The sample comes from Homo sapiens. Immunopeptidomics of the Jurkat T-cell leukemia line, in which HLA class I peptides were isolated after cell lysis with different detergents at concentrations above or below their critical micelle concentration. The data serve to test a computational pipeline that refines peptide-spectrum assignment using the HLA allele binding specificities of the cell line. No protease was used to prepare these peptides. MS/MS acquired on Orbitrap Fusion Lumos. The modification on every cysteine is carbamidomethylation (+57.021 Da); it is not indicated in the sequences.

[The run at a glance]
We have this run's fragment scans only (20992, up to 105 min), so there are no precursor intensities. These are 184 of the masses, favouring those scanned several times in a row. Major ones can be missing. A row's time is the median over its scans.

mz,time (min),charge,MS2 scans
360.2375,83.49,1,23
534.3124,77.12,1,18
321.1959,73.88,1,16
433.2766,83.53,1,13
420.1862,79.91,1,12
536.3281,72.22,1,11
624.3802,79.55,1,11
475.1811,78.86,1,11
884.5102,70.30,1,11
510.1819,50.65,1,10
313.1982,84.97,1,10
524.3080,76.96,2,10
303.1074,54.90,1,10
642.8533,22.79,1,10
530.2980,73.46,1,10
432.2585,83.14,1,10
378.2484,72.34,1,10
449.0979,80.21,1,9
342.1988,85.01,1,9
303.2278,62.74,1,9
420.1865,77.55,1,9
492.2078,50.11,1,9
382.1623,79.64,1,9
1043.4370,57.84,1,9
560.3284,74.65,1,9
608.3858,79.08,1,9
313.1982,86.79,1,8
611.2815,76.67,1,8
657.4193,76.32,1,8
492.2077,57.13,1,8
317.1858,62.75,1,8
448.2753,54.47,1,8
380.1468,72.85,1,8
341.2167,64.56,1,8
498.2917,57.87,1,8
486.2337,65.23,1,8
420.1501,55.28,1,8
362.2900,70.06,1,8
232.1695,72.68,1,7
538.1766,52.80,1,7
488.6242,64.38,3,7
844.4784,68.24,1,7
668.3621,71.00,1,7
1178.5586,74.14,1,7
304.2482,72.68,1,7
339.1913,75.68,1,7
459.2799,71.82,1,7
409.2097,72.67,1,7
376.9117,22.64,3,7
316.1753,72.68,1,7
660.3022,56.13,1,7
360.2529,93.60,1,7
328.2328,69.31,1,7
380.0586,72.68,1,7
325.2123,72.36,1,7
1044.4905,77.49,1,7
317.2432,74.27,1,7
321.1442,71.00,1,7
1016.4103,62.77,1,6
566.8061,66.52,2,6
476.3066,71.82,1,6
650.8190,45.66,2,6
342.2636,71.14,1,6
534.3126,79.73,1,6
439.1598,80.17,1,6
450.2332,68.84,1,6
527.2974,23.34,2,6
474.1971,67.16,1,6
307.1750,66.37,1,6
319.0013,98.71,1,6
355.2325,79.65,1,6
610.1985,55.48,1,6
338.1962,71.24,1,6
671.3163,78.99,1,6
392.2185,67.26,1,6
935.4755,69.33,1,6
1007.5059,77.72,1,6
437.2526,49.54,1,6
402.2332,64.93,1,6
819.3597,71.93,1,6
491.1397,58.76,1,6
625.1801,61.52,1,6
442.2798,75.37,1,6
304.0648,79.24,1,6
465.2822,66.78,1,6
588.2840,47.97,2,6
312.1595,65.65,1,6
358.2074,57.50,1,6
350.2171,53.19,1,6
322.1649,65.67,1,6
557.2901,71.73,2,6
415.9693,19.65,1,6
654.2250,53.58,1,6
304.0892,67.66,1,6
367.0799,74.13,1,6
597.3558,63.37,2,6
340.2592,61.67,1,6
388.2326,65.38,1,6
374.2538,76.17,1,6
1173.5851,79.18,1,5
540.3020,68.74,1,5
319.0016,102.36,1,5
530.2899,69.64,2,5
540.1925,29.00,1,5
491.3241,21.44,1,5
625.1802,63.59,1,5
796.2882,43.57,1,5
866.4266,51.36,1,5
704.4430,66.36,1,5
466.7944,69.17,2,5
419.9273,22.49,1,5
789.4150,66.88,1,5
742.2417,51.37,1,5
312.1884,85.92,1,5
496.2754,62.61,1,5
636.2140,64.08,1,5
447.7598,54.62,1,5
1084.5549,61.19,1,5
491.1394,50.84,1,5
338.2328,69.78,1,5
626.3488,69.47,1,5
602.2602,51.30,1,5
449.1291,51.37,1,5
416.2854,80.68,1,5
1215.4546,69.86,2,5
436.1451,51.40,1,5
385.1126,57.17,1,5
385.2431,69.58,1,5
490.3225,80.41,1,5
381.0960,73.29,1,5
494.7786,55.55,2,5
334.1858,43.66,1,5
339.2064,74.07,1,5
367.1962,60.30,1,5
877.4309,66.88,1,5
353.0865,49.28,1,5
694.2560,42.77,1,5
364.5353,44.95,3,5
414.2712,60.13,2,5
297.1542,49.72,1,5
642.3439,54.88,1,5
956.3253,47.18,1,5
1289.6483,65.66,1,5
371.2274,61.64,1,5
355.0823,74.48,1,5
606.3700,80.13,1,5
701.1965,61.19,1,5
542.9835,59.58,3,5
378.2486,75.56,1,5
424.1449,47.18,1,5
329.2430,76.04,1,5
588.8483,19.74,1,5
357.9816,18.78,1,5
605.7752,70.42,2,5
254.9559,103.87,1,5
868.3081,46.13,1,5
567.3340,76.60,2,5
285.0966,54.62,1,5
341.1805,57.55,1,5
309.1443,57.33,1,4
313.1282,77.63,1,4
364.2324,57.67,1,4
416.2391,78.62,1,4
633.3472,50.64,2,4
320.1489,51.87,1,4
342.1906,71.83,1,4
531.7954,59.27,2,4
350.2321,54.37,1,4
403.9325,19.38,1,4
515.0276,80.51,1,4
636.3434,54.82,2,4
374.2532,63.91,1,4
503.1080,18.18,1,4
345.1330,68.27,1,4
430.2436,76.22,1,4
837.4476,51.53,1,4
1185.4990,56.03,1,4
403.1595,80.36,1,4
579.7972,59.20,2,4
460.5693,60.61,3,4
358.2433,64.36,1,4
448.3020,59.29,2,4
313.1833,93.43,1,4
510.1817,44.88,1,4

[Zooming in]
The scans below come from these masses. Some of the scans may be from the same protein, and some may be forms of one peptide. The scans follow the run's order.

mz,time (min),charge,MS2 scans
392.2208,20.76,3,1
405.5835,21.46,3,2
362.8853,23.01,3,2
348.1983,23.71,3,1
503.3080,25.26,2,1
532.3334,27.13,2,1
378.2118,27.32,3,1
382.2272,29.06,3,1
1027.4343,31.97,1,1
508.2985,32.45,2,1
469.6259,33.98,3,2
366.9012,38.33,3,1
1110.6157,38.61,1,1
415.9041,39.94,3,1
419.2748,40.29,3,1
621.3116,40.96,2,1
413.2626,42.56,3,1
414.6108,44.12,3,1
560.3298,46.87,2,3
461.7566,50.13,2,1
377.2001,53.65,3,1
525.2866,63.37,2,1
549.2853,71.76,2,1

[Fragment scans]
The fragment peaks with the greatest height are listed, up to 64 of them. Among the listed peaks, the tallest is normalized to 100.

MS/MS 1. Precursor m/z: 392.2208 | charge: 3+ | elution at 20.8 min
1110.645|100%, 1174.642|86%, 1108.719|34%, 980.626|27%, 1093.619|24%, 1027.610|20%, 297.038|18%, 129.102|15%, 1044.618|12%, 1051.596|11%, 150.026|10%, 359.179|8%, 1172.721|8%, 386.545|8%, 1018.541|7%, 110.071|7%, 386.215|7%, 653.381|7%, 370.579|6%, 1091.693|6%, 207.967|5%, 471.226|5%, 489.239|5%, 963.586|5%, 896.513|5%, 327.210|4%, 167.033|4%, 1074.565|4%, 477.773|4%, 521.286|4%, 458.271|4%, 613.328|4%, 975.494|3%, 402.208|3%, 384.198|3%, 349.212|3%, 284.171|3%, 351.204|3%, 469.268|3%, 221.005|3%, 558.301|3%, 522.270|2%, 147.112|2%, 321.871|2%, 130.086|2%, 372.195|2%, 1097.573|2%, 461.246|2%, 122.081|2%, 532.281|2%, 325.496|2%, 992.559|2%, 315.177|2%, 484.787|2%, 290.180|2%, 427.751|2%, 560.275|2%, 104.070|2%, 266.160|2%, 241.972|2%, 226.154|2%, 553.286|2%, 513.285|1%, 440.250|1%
What each peak is:
* 522.270 = y4
* 461.246 = y7 2+
* 1018.541 = y8
* 653.381 = b5
* 896.513 = b7
* 458.271 = y4-CH4SO
* 440.250 = b7-NH3 2+
* 386.215 = precursor-H2O 3+
* 386.545 = precursor-NH3 3+
* 1174.642 = precursor
Proposed sequence: RPRKDSRLM[+15.9949]
Confidence: probable, 90%
Not ruled out: n/a
From: Protein HIRA (HIRA, P54198)

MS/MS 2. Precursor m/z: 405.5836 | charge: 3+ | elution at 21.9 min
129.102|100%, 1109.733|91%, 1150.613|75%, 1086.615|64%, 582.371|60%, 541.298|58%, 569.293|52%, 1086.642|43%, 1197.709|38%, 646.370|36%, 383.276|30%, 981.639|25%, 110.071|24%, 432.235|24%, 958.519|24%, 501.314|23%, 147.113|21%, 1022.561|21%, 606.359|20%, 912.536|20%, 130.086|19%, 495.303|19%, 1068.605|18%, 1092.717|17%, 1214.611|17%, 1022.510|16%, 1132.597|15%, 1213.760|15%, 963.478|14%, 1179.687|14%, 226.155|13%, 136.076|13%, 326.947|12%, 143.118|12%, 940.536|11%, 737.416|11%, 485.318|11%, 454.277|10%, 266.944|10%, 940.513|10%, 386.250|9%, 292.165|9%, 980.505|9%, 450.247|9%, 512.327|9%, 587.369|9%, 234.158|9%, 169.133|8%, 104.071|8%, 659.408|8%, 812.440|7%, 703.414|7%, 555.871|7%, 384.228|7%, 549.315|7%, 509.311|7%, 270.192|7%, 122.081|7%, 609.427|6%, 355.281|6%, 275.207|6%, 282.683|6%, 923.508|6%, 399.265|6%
What each peak is:
* 147.113 = y1
* 275.207 = y2
* 509.311 = y4
* 606.359 = y5
* 703.414 = y6
* 1086.642 = y9
* 512.327 = b4
* 940.536 = b8
* 129.102 = y1-H2O
* 130.086 = y1-NH3
* 495.303 = b4-NH3
* 923.508 = b8-NH3
* 912.536 = a8
* 136.076 = immonium Y
Proposed sequence: KVRQPPAYKK
Confidence: probable, 90%
Not ruled out: n/a
From: SCL-interrupting locus protein (STIL, Q15468)

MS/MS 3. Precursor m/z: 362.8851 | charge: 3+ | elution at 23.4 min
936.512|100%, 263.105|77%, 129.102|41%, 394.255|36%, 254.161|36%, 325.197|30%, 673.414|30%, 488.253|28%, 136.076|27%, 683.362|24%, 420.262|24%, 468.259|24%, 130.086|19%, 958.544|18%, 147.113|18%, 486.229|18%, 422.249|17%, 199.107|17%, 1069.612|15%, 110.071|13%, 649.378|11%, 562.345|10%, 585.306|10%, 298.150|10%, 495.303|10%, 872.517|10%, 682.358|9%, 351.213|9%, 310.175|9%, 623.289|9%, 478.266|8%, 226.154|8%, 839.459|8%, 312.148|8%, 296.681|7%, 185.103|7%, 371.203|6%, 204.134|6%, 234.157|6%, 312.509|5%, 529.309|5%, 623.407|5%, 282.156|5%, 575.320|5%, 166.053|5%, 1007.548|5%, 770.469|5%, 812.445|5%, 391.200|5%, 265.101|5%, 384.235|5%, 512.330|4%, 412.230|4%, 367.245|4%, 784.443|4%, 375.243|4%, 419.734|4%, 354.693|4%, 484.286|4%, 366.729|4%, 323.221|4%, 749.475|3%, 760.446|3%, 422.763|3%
Against scan 2, the neutral mass is about 128.10 Da lighter. Shared peaks include scan 2's b4 and y1. Shifted by that mass: that scan's y5 to 478.266 (y4 here), y6 to 575.320 (y5 here), y9 to 958.544 (y8 here).
What each peak is:
* 147.113 = y1
* 310.175 = y2
* 478.266 = y4
* 575.320 = y5
* 958.544 = y8
* 512.330 = b4
* 129.102 = y1-H2O
* 130.086 = y1-NH3
* 367.245 = b3-NH3
* 495.303 = b4-NH3
* 296.681 = b5-NH3 2+
* 760.446 = b7-NH3
* 136.076 = immonium Y
Proposed sequence: KVRQPPAYK
Confidence: secure, 99%
Not ruled out: n/a
From: SCL-interrupting locus protein (STIL, Q15468)

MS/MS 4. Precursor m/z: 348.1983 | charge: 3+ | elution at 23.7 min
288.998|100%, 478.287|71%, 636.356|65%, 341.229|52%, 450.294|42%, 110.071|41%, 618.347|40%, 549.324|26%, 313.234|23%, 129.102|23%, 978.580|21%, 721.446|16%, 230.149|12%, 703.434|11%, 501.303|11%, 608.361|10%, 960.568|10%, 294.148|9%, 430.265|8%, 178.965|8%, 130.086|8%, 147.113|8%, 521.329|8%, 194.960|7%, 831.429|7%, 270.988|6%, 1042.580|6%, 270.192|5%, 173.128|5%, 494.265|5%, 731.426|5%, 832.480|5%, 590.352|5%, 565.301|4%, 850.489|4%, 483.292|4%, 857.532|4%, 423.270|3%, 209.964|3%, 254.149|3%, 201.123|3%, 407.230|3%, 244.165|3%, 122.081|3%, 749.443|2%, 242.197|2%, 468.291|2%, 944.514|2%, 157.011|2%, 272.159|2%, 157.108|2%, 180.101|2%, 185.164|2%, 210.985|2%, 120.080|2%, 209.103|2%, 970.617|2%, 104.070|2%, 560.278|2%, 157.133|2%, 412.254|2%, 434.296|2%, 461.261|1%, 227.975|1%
What each peak is:
* 147.113 = y1
* 294.148 = y2
* 407.230 = y3
* 494.265 = y4
* 565.301 = y5
* 270.192 = b2
* 341.229 = b3
* 478.287 = b4
* 549.324 = b5
* 636.356 = b6
* 749.443 = b7
* 129.102 = y1-H2O
* 130.086 = y1-NH3
* 230.149 = y2-CH4SO
* 430.265 = y4-CH4SO
* 501.303 = y5-CH4SO
* 461.261 = b4-NH3
* 618.347 = b6-H2O
* 731.426 = b7-H2O
* 832.480 = b8-CH4SO
* 242.197 = a2
* 313.234 = a3
* 450.294 = a4
* 521.329 = a5
* 608.361 = a6
* 721.446 = a7
* 1042.580 = precursor
* 173.128 = SI-CO internal
* 201.123 = SI internal
* 209.103 = AH internal
* 254.149 = ASI-H2O internal
* 272.159 = ASI internal
* 110.071 = immonium H
Proposed sequence: RLAHASIM[+15.9949]K
Confidence: secure, 99%
Not ruled out: n/a
From: Protein OSCP1 (OSCP1, Q8WVF1)

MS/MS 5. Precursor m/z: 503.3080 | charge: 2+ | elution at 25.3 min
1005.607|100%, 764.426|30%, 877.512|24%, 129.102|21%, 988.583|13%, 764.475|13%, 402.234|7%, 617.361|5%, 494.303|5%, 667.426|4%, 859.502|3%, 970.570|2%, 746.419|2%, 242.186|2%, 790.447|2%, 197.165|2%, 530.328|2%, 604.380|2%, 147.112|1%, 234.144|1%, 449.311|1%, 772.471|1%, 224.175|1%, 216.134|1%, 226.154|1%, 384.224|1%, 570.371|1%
What each peak is:
* 147.112 = y1
* 234.144 = y2
* 402.234 = y4
* 530.328 = y5
* 617.361 = y6
* 764.426 = y7
* 877.512 = y8
* 242.186 = b2
* 604.380 = b5
* 772.471 = b7
* 859.502 = b8
* 129.102 = y1-H2O
* 216.134 = y2-H2O
* 384.224 = y4-H2O
* 746.419 = y7-H2O
* 224.175 = b2-H2O
* 494.303 = precursor-H2O 2+
* 1005.607 = precursor
Proposed sequence: KLFSKPASK
Confidence: secure, 99%
Not ruled out: n/a
From: Lysine-specific demethylase 3A (KDM3A, Q9Y4C1)

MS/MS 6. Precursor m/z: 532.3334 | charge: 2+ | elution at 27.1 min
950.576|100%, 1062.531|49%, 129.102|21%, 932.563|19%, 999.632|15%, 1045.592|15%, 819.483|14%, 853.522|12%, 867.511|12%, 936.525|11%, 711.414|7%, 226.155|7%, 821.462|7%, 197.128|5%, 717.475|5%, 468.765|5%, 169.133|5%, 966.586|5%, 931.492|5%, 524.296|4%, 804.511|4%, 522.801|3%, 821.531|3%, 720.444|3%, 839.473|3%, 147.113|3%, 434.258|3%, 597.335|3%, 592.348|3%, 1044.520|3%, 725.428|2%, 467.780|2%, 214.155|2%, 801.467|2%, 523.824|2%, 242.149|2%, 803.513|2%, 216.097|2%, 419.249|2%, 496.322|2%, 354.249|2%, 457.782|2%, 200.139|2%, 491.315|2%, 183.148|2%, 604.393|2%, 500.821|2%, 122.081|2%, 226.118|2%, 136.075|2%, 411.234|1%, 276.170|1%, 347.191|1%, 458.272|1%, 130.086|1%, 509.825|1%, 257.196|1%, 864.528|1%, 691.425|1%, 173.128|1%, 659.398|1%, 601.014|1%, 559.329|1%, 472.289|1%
What each peak is:
* 347.191 = y3
* 597.335 = y5
* 725.428 = y6
* 853.522 = y7
* 950.576 = y8
* 604.393 = b5
* 717.475 = b6
* 804.511 = b7
* 932.563 = b8
* 242.149 = y2-H2O
* 457.782 = b8-H2O 2+
* 458.272 = b8-NH3 2+
* 183.148 = a2
* 523.824 = precursor-NH3 2+
* 354.249 = PKK internal
* 691.425 = PKKHIS internal
Proposed sequence: IPKKHISQI
Confidence: secure, 99%
Not ruled out: n/a
From: Adenosine 5'-monophosphoramidase HINT1 (HINT1, P49773)

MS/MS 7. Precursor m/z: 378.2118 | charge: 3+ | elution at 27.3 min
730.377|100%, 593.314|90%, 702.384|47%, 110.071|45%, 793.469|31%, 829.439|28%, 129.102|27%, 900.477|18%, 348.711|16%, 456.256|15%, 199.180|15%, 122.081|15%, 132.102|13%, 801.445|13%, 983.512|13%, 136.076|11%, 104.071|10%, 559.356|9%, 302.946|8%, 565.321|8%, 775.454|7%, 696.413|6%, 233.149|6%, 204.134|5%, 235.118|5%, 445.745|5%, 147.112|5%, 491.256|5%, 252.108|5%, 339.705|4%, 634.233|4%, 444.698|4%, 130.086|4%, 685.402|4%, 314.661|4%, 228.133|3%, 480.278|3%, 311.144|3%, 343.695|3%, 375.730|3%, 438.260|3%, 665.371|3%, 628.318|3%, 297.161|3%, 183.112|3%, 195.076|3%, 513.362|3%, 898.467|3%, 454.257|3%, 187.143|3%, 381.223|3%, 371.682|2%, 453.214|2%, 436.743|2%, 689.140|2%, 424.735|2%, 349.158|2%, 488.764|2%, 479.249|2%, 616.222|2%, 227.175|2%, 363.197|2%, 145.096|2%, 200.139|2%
What each peak is:
* 132.102 = y1
* 233.149 = y2
* 488.764 = y9 2+
* 456.256 = b4
* 593.314 = b5
* 297.161 = b5 2+
* 730.377 = b6
* 829.439 = b7
* 900.477 = b8
* 983.512 = b9-H2O
* 565.321 = a5
* 801.445 = a7
* 110.071 = immonium H
Proposed sequence: RVAEHHVATL
Confidence: secure, 99%
Not ruled out: n/a
From: Cell division cycle protein 20 homolog (CDC20, Q12834)

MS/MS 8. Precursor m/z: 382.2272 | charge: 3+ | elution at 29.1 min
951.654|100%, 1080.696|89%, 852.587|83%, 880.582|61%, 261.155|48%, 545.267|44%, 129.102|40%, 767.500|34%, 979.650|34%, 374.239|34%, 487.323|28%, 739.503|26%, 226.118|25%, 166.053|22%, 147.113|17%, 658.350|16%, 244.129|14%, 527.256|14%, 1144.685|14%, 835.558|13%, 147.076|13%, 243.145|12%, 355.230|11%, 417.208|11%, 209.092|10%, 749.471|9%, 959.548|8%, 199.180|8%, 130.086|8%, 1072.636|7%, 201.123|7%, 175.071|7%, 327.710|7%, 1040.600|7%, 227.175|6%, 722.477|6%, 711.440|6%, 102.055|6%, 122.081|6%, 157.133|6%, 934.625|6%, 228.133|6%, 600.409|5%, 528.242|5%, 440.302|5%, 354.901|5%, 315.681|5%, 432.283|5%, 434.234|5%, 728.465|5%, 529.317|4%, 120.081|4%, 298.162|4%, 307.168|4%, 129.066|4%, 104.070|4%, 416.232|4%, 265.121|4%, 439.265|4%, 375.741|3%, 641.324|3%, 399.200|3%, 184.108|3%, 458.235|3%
What each peak is:
* 147.113 = y1
* 261.155 = y2
* 374.239 = y3
* 487.323 = y4
* 600.409 = y5
* 728.465 = y6
* 529.317 = y9 2+
* 175.071 = b2
* 417.208 = b4
* 545.267 = b5
* 658.350 = b6
* 129.102 = y1-H2O
* 130.086 = y1-NH3
* 243.145 = y2-H2O
* 244.129 = y2-NH3
* 711.440 = y6-NH3
* 1040.600 = y9-NH3
* 399.200 = b4-H2O
* 527.256 = b5-H2O
* 528.242 = b5-NH3
* 641.324 = b6-NH3
* 147.076 = a2
* 458.235 = SNKQ internal
Proposed sequence: SSNKQILINK
Confidence: secure, 99%
Not ruled out: n/a
From: DNA endonuclease RBBP8 (RBBP8, Q99708)

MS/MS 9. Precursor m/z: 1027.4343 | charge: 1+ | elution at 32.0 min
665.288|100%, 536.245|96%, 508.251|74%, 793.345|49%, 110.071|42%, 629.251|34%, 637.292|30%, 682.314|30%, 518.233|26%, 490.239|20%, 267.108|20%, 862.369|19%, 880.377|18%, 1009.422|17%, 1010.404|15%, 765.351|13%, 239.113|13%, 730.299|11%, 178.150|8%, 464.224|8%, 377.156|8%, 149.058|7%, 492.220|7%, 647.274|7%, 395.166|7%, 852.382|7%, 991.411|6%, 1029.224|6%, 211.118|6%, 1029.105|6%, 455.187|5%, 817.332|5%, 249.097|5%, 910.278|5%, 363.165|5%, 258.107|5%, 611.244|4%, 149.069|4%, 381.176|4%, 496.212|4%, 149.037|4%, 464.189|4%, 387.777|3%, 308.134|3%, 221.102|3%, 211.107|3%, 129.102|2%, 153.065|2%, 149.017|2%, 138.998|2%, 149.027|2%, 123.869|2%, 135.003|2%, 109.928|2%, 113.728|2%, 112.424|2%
What each peak is:
* 629.251 = y5
* 730.299 = y6
* 817.332 = y7
* 211.107 = b2
* 536.245 = b5
* 665.288 = b6
* 793.345 = b7
* 880.377 = b8
* 611.244 = y5-H2O
* 381.176 = b4-H2O
* 518.233 = b5-H2O
* 647.274 = b6-H2O
* 862.369 = b8-H2O
* 508.251 = a5
* 637.292 = a6
* 765.351 = a7
* 852.382 = a8
* 1009.422 = precursor-H2O
* 1010.404 = precursor-NH3
* 211.118 = TH-CO internal
* 221.102 = TH-H2O internal
* 239.113 = TH internal
* 249.097 = HE-H2O internal
* 258.107 = EQ internal
* 267.108 = HE internal
* 377.156 = HEQ-H2O internal
* 395.166 = HEQ internal
* 455.187 = STHE internal
* 496.212 = THEQ internal
* 110.071 = immonium H
Proposed sequence: [-17.0265]-QVSTHEQSE
Confidence: secure, 99%
Not ruled out: n/a
From: Filaggrin (FLG, P20930)

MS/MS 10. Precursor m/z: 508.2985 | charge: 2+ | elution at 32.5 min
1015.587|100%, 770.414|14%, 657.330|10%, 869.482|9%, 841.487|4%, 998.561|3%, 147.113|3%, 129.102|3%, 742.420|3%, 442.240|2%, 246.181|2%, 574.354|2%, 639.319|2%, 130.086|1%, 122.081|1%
What each peak is:
* 147.113 = y1
* 246.181 = y2
* 574.354 = y5
* 442.240 = b4
* 657.330 = b6
* 770.414 = b7
* 869.482 = b8
* 129.102 = y1-H2O
* 130.086 = y1-NH3
* 639.319 = b6-H2O
* 742.420 = a7
* 841.487 = a8
* 1015.587 = precursor
Proposed sequence: RLGDSQLVK
Confidence: secure, 99%
Not ruled out: n/a
From: DNA damage-binding protein 1 (DDB1, Q16531)

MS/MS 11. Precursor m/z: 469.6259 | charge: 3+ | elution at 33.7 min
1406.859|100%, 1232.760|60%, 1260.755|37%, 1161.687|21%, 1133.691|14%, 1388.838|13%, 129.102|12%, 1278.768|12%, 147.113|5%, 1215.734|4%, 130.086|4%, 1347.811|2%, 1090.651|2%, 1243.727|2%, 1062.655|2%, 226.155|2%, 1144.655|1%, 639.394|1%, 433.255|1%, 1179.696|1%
What each peak is:
* 147.113 = y1
* 433.255 = b3
* 1090.651 = b8
* 1161.687 = b9
* 1260.755 = b10
* 129.102 = y1-H2O
* 130.086 = y1-NH3
* 1144.655 = b9-NH3
* 1243.727 = b10-NH3
* 1062.655 = a8
* 1133.691 = a9
* 1232.760 = a10
* 1406.859 = precursor
Proposed sequence: RLYPLRKYAVK
Confidence: probable, 90%
Not ruled out: n/a
From: Large ribosomal subunit protein uL29 (RPL35, P42766)

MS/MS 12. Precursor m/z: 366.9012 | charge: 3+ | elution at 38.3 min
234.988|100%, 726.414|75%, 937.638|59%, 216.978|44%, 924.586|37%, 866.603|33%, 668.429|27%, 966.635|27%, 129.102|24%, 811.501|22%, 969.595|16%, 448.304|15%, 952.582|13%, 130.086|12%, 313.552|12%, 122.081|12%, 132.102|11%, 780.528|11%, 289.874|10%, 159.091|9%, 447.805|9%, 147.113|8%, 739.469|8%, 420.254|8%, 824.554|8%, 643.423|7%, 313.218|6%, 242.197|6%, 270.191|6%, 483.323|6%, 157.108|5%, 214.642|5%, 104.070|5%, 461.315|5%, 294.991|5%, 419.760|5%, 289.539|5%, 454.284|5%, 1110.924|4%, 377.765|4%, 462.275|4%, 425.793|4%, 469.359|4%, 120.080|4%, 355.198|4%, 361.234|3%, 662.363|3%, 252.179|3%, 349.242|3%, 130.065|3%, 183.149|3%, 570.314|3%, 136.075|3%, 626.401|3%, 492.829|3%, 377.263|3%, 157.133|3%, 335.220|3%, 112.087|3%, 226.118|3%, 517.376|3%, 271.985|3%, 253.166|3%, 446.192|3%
What each peak is:
* 147.113 = y1
* 643.423 = y6
* 270.191 = b2
* 570.314 = b5
* 726.414 = b6
* 420.254 = b7 2+
* 952.582 = b8
* 129.102 = y1-H2O
* 130.086 = y1-NH3
* 626.401 = y6-NH3
* 252.179 = b2-H2O
* 253.166 = b2-NH3
* 355.198 = b6-NH3 2+
* 242.197 = a2
* 924.586 = a8
* 112.087 = immonium R-NH3
* 159.091 = immonium W
Proposed sequence: RIWGGRLIK
Confidence: secure, 99%
Not ruled out: n/a
From: Holliday junction recognition protein (HJURP, Q8NCD3)

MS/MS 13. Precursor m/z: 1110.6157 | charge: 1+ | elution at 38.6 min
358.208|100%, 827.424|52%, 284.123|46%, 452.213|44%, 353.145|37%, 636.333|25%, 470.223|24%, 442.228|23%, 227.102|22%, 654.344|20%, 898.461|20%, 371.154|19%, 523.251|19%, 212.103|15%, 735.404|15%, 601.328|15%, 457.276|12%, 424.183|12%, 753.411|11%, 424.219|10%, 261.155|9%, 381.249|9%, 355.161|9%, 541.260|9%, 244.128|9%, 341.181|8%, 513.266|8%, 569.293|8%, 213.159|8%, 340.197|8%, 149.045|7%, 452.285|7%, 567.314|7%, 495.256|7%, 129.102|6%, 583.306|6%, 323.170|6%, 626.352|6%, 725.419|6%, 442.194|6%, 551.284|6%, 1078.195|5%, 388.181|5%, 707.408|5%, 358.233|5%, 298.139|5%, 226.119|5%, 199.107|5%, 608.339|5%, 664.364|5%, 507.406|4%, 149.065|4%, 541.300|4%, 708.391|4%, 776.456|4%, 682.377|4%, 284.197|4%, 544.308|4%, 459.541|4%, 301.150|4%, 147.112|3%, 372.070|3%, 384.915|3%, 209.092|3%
What each peak is:
* 147.112 = y1
* 261.155 = y2
* 358.208 = y3
* 457.276 = y4
* 544.308 = y5
* 601.328 = y6
* 827.424 = y8
* 898.461 = y9
* 213.159 = b2
* 284.197 = b3
* 381.249 = b4
* 567.314 = b6
* 654.344 = b7
* 753.411 = b8
* 129.102 = y1-H2O
* 340.197 = y3-H2O
* 636.333 = b7-H2O
* 735.404 = b8-H2O
* 626.352 = a7
* 725.419 = a8
* 226.119 = GSV-H2O internal
* 244.128 = GSV internal
* 284.123 = PEG internal
* 298.139 = APE internal
* 341.181 = GSVP internal
* 355.161 = APEG internal
* 371.154 = PEGS internal
* 470.223 = PEGSV internal
Proposed sequence: VLAPEGSVPNK
Confidence: secure, 99%
Not ruled out: n/a
From: Ras GTPase-activating protein-binding protein 2 (G3BP2, Q9UN86)

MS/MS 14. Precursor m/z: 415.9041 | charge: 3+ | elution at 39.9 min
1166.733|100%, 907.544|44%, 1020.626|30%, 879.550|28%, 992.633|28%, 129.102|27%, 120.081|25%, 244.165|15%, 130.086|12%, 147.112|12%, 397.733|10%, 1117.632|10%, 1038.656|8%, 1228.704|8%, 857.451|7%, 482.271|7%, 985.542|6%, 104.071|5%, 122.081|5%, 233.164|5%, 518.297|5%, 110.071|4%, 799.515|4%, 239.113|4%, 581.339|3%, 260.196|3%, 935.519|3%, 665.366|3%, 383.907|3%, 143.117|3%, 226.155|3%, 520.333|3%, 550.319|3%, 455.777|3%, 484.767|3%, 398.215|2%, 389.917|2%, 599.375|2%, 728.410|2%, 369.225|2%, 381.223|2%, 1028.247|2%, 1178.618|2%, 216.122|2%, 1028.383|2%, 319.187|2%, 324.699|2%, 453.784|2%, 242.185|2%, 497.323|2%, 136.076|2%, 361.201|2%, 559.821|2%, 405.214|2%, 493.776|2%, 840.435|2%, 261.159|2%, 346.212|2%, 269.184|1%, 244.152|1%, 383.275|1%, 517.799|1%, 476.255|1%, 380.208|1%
What each peak is:
* 147.112 = y1
* 244.165 = y2
* 381.223 = y3
* 482.271 = y4
* 581.339 = y5
* 728.410 = y6
* 857.451 = y7
* 985.542 = y8
* 261.159 = b2
* 518.297 = b4
* 665.366 = b5
* 129.102 = y1-H2O
* 130.086 = y1-NH3
* 226.155 = y2-H2O
* 484.767 = y8-NH3 2+
* 233.164 = a2
* 405.214 = KEF internal
* 110.071 = immonium H
* 120.081 = immonium F
Proposed sequence: FLKEFVTHPK
Confidence: secure, 99%
Not ruled out: n/a
From: Cytosol aminopeptidase (LAP3, P28838)

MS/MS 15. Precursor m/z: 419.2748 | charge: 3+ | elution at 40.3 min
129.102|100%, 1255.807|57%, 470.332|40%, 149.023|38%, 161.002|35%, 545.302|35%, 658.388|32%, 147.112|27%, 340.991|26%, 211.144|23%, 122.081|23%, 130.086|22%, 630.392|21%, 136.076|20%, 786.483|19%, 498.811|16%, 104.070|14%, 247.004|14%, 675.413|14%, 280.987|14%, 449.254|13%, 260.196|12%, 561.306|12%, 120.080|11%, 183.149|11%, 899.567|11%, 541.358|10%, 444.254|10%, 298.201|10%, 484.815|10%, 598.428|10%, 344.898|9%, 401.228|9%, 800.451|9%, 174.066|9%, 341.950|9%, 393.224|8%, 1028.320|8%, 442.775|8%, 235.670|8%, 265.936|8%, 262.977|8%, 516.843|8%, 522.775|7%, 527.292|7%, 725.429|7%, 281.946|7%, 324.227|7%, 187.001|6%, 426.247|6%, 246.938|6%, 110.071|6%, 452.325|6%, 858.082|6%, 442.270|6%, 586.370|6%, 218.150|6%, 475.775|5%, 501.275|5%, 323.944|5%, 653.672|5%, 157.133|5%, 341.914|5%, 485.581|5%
What each peak is:
* 147.112 = y1
* 260.196 = y2
* 470.332 = y4
* 235.670 = y4 2+
* 598.428 = y5
* 444.254 = b4
* 545.302 = b5
* 658.388 = b6
* 786.483 = b7
* 442.270 = b8 2+
* 498.811 = b9 2+
* 129.102 = y1-H2O
* 130.086 = y1-NH3
* 452.325 = y4-H2O
* 426.247 = b4-H2O
* 527.292 = b5-H2O
* 630.392 = a6
* 1255.807 = precursor
* 324.227 = PLL internal
Proposed sequence: RSLSTLKPLLK
Confidence: secure, 99%
Not ruled out: n/a
From: Pyridine nucleotide-disulfide oxidoreductase domain-containing protein 2 (PYROXD2, Q8N2H3)

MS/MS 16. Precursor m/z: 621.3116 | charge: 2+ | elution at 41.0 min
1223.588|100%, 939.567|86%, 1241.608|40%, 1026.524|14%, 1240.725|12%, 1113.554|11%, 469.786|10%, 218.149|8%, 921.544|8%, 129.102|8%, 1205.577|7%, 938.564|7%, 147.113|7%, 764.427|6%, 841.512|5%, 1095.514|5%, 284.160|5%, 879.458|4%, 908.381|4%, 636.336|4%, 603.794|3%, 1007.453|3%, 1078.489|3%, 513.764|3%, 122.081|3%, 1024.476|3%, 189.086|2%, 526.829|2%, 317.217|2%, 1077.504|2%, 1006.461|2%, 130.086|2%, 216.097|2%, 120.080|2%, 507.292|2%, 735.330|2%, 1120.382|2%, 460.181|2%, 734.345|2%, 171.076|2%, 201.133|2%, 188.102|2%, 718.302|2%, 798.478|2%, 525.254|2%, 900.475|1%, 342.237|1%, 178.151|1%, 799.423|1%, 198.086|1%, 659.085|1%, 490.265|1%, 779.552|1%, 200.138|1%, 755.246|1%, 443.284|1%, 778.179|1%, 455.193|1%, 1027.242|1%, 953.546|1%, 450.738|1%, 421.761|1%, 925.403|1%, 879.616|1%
What each peak is: no assignments
Proposed sequence: no peptide assigned

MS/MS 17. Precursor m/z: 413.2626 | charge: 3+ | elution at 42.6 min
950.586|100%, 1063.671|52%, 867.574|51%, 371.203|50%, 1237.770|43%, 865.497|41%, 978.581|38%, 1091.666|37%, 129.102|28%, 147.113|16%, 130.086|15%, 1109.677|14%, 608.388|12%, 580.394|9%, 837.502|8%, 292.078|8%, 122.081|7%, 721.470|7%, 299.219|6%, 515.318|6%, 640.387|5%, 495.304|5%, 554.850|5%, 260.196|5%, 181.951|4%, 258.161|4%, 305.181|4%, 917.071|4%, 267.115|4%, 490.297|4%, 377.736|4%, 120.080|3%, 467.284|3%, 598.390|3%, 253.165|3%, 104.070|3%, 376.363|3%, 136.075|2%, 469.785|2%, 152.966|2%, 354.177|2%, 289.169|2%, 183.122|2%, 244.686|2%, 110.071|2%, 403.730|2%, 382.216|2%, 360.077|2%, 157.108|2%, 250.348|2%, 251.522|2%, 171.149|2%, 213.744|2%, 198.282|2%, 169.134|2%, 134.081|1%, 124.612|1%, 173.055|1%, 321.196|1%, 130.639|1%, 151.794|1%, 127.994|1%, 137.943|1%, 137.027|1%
What each peak is:
* 147.113 = y1
* 260.196 = y2
* 598.390 = y5
* 867.574 = y7
* 371.203 = b3
* 640.387 = b5
* 865.497 = b7
* 978.581 = b8
* 1091.666 = b9
* 129.102 = y1-H2O
* 130.086 = y1-NH3
* 120.080 = b2-NH3 2+
* 354.177 = b3-NH3
* 837.502 = a7
* 950.586 = a8
* 1063.671 = a9
* 1237.770 = precursor
* 382.216 = RPQ internal
* 495.304 = IRPQ internal
Proposed sequence: RVDIRPQLLK
Confidence: secure, 99%
Not ruled out: n/a
From: Heterochromatin protein 1-binding protein 3 (HP1BP3, Q5SSJ5)

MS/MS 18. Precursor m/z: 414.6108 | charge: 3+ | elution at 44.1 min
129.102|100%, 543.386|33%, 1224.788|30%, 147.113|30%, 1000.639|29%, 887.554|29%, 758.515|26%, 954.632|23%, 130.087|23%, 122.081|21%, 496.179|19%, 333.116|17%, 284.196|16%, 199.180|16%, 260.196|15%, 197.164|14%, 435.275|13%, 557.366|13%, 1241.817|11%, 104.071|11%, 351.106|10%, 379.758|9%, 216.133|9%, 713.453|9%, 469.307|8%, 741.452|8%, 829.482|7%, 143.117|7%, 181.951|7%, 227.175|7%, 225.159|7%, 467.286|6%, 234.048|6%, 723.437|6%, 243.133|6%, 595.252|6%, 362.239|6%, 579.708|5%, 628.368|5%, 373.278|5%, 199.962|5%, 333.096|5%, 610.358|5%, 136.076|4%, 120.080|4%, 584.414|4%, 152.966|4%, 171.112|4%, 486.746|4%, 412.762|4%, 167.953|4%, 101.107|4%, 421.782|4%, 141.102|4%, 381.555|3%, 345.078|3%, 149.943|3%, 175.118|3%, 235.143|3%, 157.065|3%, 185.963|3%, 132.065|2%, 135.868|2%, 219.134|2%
What each peak is:
* 147.113 = y1
* 260.196 = y2
* 373.278 = y3
* 543.386 = y5
* 758.515 = y7
* 379.758 = y7 2+
* 887.554 = y8
* 1000.639 = y9
* 557.366 = y10 2+
* 435.275 = b8 2+
* 129.102 = y1-H2O
* 130.087 = y1-NH3
* 225.159 = b2-NH3
* 467.286 = b4-NH3
* 101.107 = a1
* 1241.817 = precursor
* 284.196 = GLL internal
Proposed sequence: KLLESKGLLLK
Confidence: secure, 99%
Not ruled out: n/a
From: Probable arginine--tRNA ligase, mitochondrial (RARS2, Q5T160)

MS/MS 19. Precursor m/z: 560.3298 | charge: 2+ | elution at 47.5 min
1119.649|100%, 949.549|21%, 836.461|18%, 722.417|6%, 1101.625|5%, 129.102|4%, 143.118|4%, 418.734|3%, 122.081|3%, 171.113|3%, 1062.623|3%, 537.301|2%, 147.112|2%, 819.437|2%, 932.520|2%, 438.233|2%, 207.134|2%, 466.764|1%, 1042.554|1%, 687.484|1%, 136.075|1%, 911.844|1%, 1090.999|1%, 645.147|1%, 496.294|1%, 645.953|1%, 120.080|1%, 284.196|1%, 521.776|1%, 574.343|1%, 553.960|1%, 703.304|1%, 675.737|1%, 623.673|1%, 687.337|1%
What each peak is:
* 147.112 = y1
* 438.233 = y4
* 537.301 = y5
* 722.417 = y7
* 836.461 = y8
* 418.734 = y8 2+
* 949.549 = y9
* 1062.623 = y10
* 171.113 = b2
* 284.196 = b3
* 129.102 = y1-H2O
* 819.437 = y8-NH3
* 932.520 = y9-NH3
* 466.764 = y9-NH3 2+
* 143.118 = a2
* 1119.649 = precursor
* 120.080 = immonium F
Proposed sequence: GLLNGKVGSFK
Confidence: secure, 99%
Not ruled out: n/a
From: SAM and SH3 domain-containing protein 3 (SASH3, O75995)

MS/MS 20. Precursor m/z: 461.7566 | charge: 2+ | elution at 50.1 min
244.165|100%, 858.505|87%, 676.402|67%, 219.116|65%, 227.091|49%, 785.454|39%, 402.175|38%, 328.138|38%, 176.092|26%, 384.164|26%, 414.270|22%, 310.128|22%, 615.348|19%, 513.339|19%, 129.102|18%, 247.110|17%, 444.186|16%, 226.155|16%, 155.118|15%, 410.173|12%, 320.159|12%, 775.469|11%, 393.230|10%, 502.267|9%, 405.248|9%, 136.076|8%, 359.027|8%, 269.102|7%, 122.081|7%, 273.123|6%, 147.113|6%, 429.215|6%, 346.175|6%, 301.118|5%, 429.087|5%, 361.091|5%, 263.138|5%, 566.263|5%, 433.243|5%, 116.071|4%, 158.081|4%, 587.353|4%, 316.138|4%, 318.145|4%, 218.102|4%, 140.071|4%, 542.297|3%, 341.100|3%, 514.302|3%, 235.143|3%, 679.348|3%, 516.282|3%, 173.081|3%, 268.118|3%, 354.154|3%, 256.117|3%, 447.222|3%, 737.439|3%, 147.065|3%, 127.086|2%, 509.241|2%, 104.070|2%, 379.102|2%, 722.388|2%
What each peak is:
* 147.113 = y1
* 244.165 = y2
* 414.270 = y4
* 513.339 = y5
* 676.402 = y6
* 775.469 = y7
* 247.110 = b2
* 410.173 = b3
* 509.241 = b4
* 566.263 = b5
* 679.348 = b6
* 129.102 = y1-H2O
* 226.155 = y2-H2O
* 346.175 = b3-CH4SO
* 502.267 = b5-CH4SO
* 615.348 = b6-CH4SO
* 219.116 = a2
* 320.159 = YVG internal
* 433.243 = YVGI internal
* 136.076 = immonium Y
Proposed sequence: M[+15.9949]VYVGIPK
Confidence: secure, 99%
Not ruled out: n/a
From: Lysine-specific demethylase 3A (KDM3A, Q9Y4C1)

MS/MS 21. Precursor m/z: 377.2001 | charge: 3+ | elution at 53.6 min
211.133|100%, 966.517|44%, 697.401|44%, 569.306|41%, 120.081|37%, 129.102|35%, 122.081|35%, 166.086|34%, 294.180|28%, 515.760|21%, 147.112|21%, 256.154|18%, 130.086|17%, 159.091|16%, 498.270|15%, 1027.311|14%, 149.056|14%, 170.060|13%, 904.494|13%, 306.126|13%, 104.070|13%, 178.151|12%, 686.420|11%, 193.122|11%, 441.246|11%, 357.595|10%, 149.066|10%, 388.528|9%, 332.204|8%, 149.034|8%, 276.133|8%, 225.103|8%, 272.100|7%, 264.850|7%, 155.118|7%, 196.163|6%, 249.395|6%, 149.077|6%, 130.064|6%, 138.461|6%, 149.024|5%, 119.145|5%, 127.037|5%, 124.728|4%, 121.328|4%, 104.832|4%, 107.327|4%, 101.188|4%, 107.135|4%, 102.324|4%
What each peak is:
* 147.112 = y1
* 294.180 = y2
* 441.246 = y3
* 498.270 = y4
* 569.306 = y5
* 697.401 = y6
* 515.760 = y8 2+
* 129.102 = y1-H2O
* 130.086 = y1-NH3
* 966.517 = y8-CH4SO
* 276.133 = AGF internal
* 120.081 = immonium F
* 159.091 = immonium W
Proposed sequence: VM[+15.9949]WKAGFFK
Confidence: probable, 95%
Not ruled out: n/a
From: Integrin alpha-4 (ITGA4, P13612)

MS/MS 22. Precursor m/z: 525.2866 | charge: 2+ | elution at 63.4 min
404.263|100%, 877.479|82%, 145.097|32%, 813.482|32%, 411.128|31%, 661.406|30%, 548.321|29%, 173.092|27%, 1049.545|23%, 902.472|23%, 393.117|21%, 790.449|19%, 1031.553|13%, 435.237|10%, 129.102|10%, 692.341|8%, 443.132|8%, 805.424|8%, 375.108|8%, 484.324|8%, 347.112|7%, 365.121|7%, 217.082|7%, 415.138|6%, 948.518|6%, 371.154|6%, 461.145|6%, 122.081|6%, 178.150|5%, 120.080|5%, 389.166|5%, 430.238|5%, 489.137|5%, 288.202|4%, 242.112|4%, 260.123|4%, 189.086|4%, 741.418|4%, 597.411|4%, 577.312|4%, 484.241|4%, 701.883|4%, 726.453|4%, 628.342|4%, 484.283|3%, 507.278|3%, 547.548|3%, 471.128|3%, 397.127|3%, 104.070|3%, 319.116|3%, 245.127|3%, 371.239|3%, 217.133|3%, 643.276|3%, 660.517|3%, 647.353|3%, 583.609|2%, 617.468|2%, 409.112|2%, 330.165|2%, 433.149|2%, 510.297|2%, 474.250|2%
What each peak is:
* 288.202 = y2
* 435.237 = y3
* 548.321 = y4
* 661.406 = y5
* 790.449 = y6
* 877.479 = y7
* 948.518 = y8
* 173.092 = b2
* 260.123 = b3
* 389.166 = b4
* 371.239 = y3-CH4SO
* 484.324 = y4-CH4SO
* 597.411 = y5-CH4SO
* 726.453 = y6-CH4SO
* 813.482 = y7-CH4SO
* 430.238 = y7-H2O 2+
* 242.112 = b3-H2O
* 371.154 = b4-H2O
* 484.241 = b5-H2O
* 145.097 = a2
* 330.165 = SEL internal
Proposed sequence: TASELLM[+15.9949]RL
Confidence: secure, 99%
Not ruled out: n/a
From: Spectrin beta chain, non-erythrocytic 1 (SPTBN1, Q01082)

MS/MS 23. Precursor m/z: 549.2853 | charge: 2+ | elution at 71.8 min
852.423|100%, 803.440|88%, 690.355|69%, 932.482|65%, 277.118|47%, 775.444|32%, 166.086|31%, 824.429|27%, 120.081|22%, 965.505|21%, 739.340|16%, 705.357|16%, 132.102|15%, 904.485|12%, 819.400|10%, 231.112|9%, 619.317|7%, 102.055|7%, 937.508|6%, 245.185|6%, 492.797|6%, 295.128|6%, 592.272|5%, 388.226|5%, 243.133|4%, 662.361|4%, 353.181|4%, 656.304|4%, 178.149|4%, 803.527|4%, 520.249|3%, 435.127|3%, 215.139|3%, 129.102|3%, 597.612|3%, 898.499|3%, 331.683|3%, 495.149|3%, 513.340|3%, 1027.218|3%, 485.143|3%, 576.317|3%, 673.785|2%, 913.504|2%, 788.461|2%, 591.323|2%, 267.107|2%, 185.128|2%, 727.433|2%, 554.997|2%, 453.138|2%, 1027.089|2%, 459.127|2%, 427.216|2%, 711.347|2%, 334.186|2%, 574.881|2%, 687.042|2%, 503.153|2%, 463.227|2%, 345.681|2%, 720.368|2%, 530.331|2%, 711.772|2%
What each peak is:
* 166.086 = y1
* 295.128 = y2
* 520.249 = b4
* 619.317 = b5
* 690.355 = b6
* 345.681 = b6 2+
* 803.440 = b7
* 932.482 = b8
* 277.118 = y2-H2O
* 231.112 = b2-H2O
* 591.323 = a5
* 662.361 = a6
* 775.444 = a7
* 904.485 = a8
* 185.128 = AI internal
* 215.139 = IE-CO internal
* 243.133 = IE internal
* 102.055 = immonium E
* 120.081 = immonium F
Proposed sequence: TFRDVAIEF
Confidence: probable, 85%
Not ruled out: TFRDVALEF [outside chance, 10%]
Leucine and isoleucine cannot be told apart here.
From: Zinc finger protein 195 (ZNF195, O14628) (or a close relative)

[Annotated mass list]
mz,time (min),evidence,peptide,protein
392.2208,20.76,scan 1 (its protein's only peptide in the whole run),RPRKDSRLM[+15.9949],HIRA (rests on one peptide)
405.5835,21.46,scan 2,KVRQPPAYKK,STIL
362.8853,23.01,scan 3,KVRQPPAYK,STIL
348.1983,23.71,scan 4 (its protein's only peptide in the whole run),RLAHASIM[+15.9949]K,OSCP1 (rests on one peptide)
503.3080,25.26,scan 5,KLFSKPASK,KDM3A
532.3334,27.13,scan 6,IPKKHISQI,HINT1
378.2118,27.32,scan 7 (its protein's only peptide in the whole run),RVAEHHVATL,CDC20 (rests on one peptide)
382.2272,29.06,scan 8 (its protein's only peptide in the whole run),SSNKQILINK,RBBP8 (rests on one peptide)
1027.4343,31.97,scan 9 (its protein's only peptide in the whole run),[-17.0265]-QVSTHEQSE,FLG (rests on one peptide)
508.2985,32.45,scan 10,RLGDSQLVK,DDB1
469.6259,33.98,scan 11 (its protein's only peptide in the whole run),RLYPLRKYAVK,RPL35 (rests on one peptide)
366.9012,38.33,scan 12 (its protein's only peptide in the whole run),RIWGGRLIK,HJURP (rests on one peptide)
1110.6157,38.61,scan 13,VLAPEGSVPNK,G3BP2
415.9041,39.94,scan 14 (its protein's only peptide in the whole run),FLKEFVTHPK,LAP3 (rests on one peptide)
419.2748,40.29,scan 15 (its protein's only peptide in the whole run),RSLSTLKPLLK,PYROXD2 (rests on one peptide)
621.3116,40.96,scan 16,unlabelled,-
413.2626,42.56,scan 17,RVDIRPQLLK,HP1BP3
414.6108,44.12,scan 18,KLLESKGLLLK,RARS2
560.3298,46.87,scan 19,GLLNGKVGSFK,SASH3
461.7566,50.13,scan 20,M[+15.9949]VYVGIPK,KDM3A
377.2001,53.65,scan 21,VM[+15.9949]WKAGFFK,ITGA4
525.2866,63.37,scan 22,TASELLM[+15.9949]RL,SPTBN1
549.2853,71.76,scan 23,TFRDVAIEF,ZNF195 (or a close relative)

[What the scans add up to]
- Scans 2 and 3: 2 peptides of SCL-interrupting locus protein (STIL, Q15468). These scans cover residues 504-513 of its 1287 residues.
- Scans 5 and 20: 2 peptides of Lysine-specific demethylase 3A (KDM3A, Q9Y4C1). These scans cover residues 759-767 and 1130-1137 of its 1321 residues.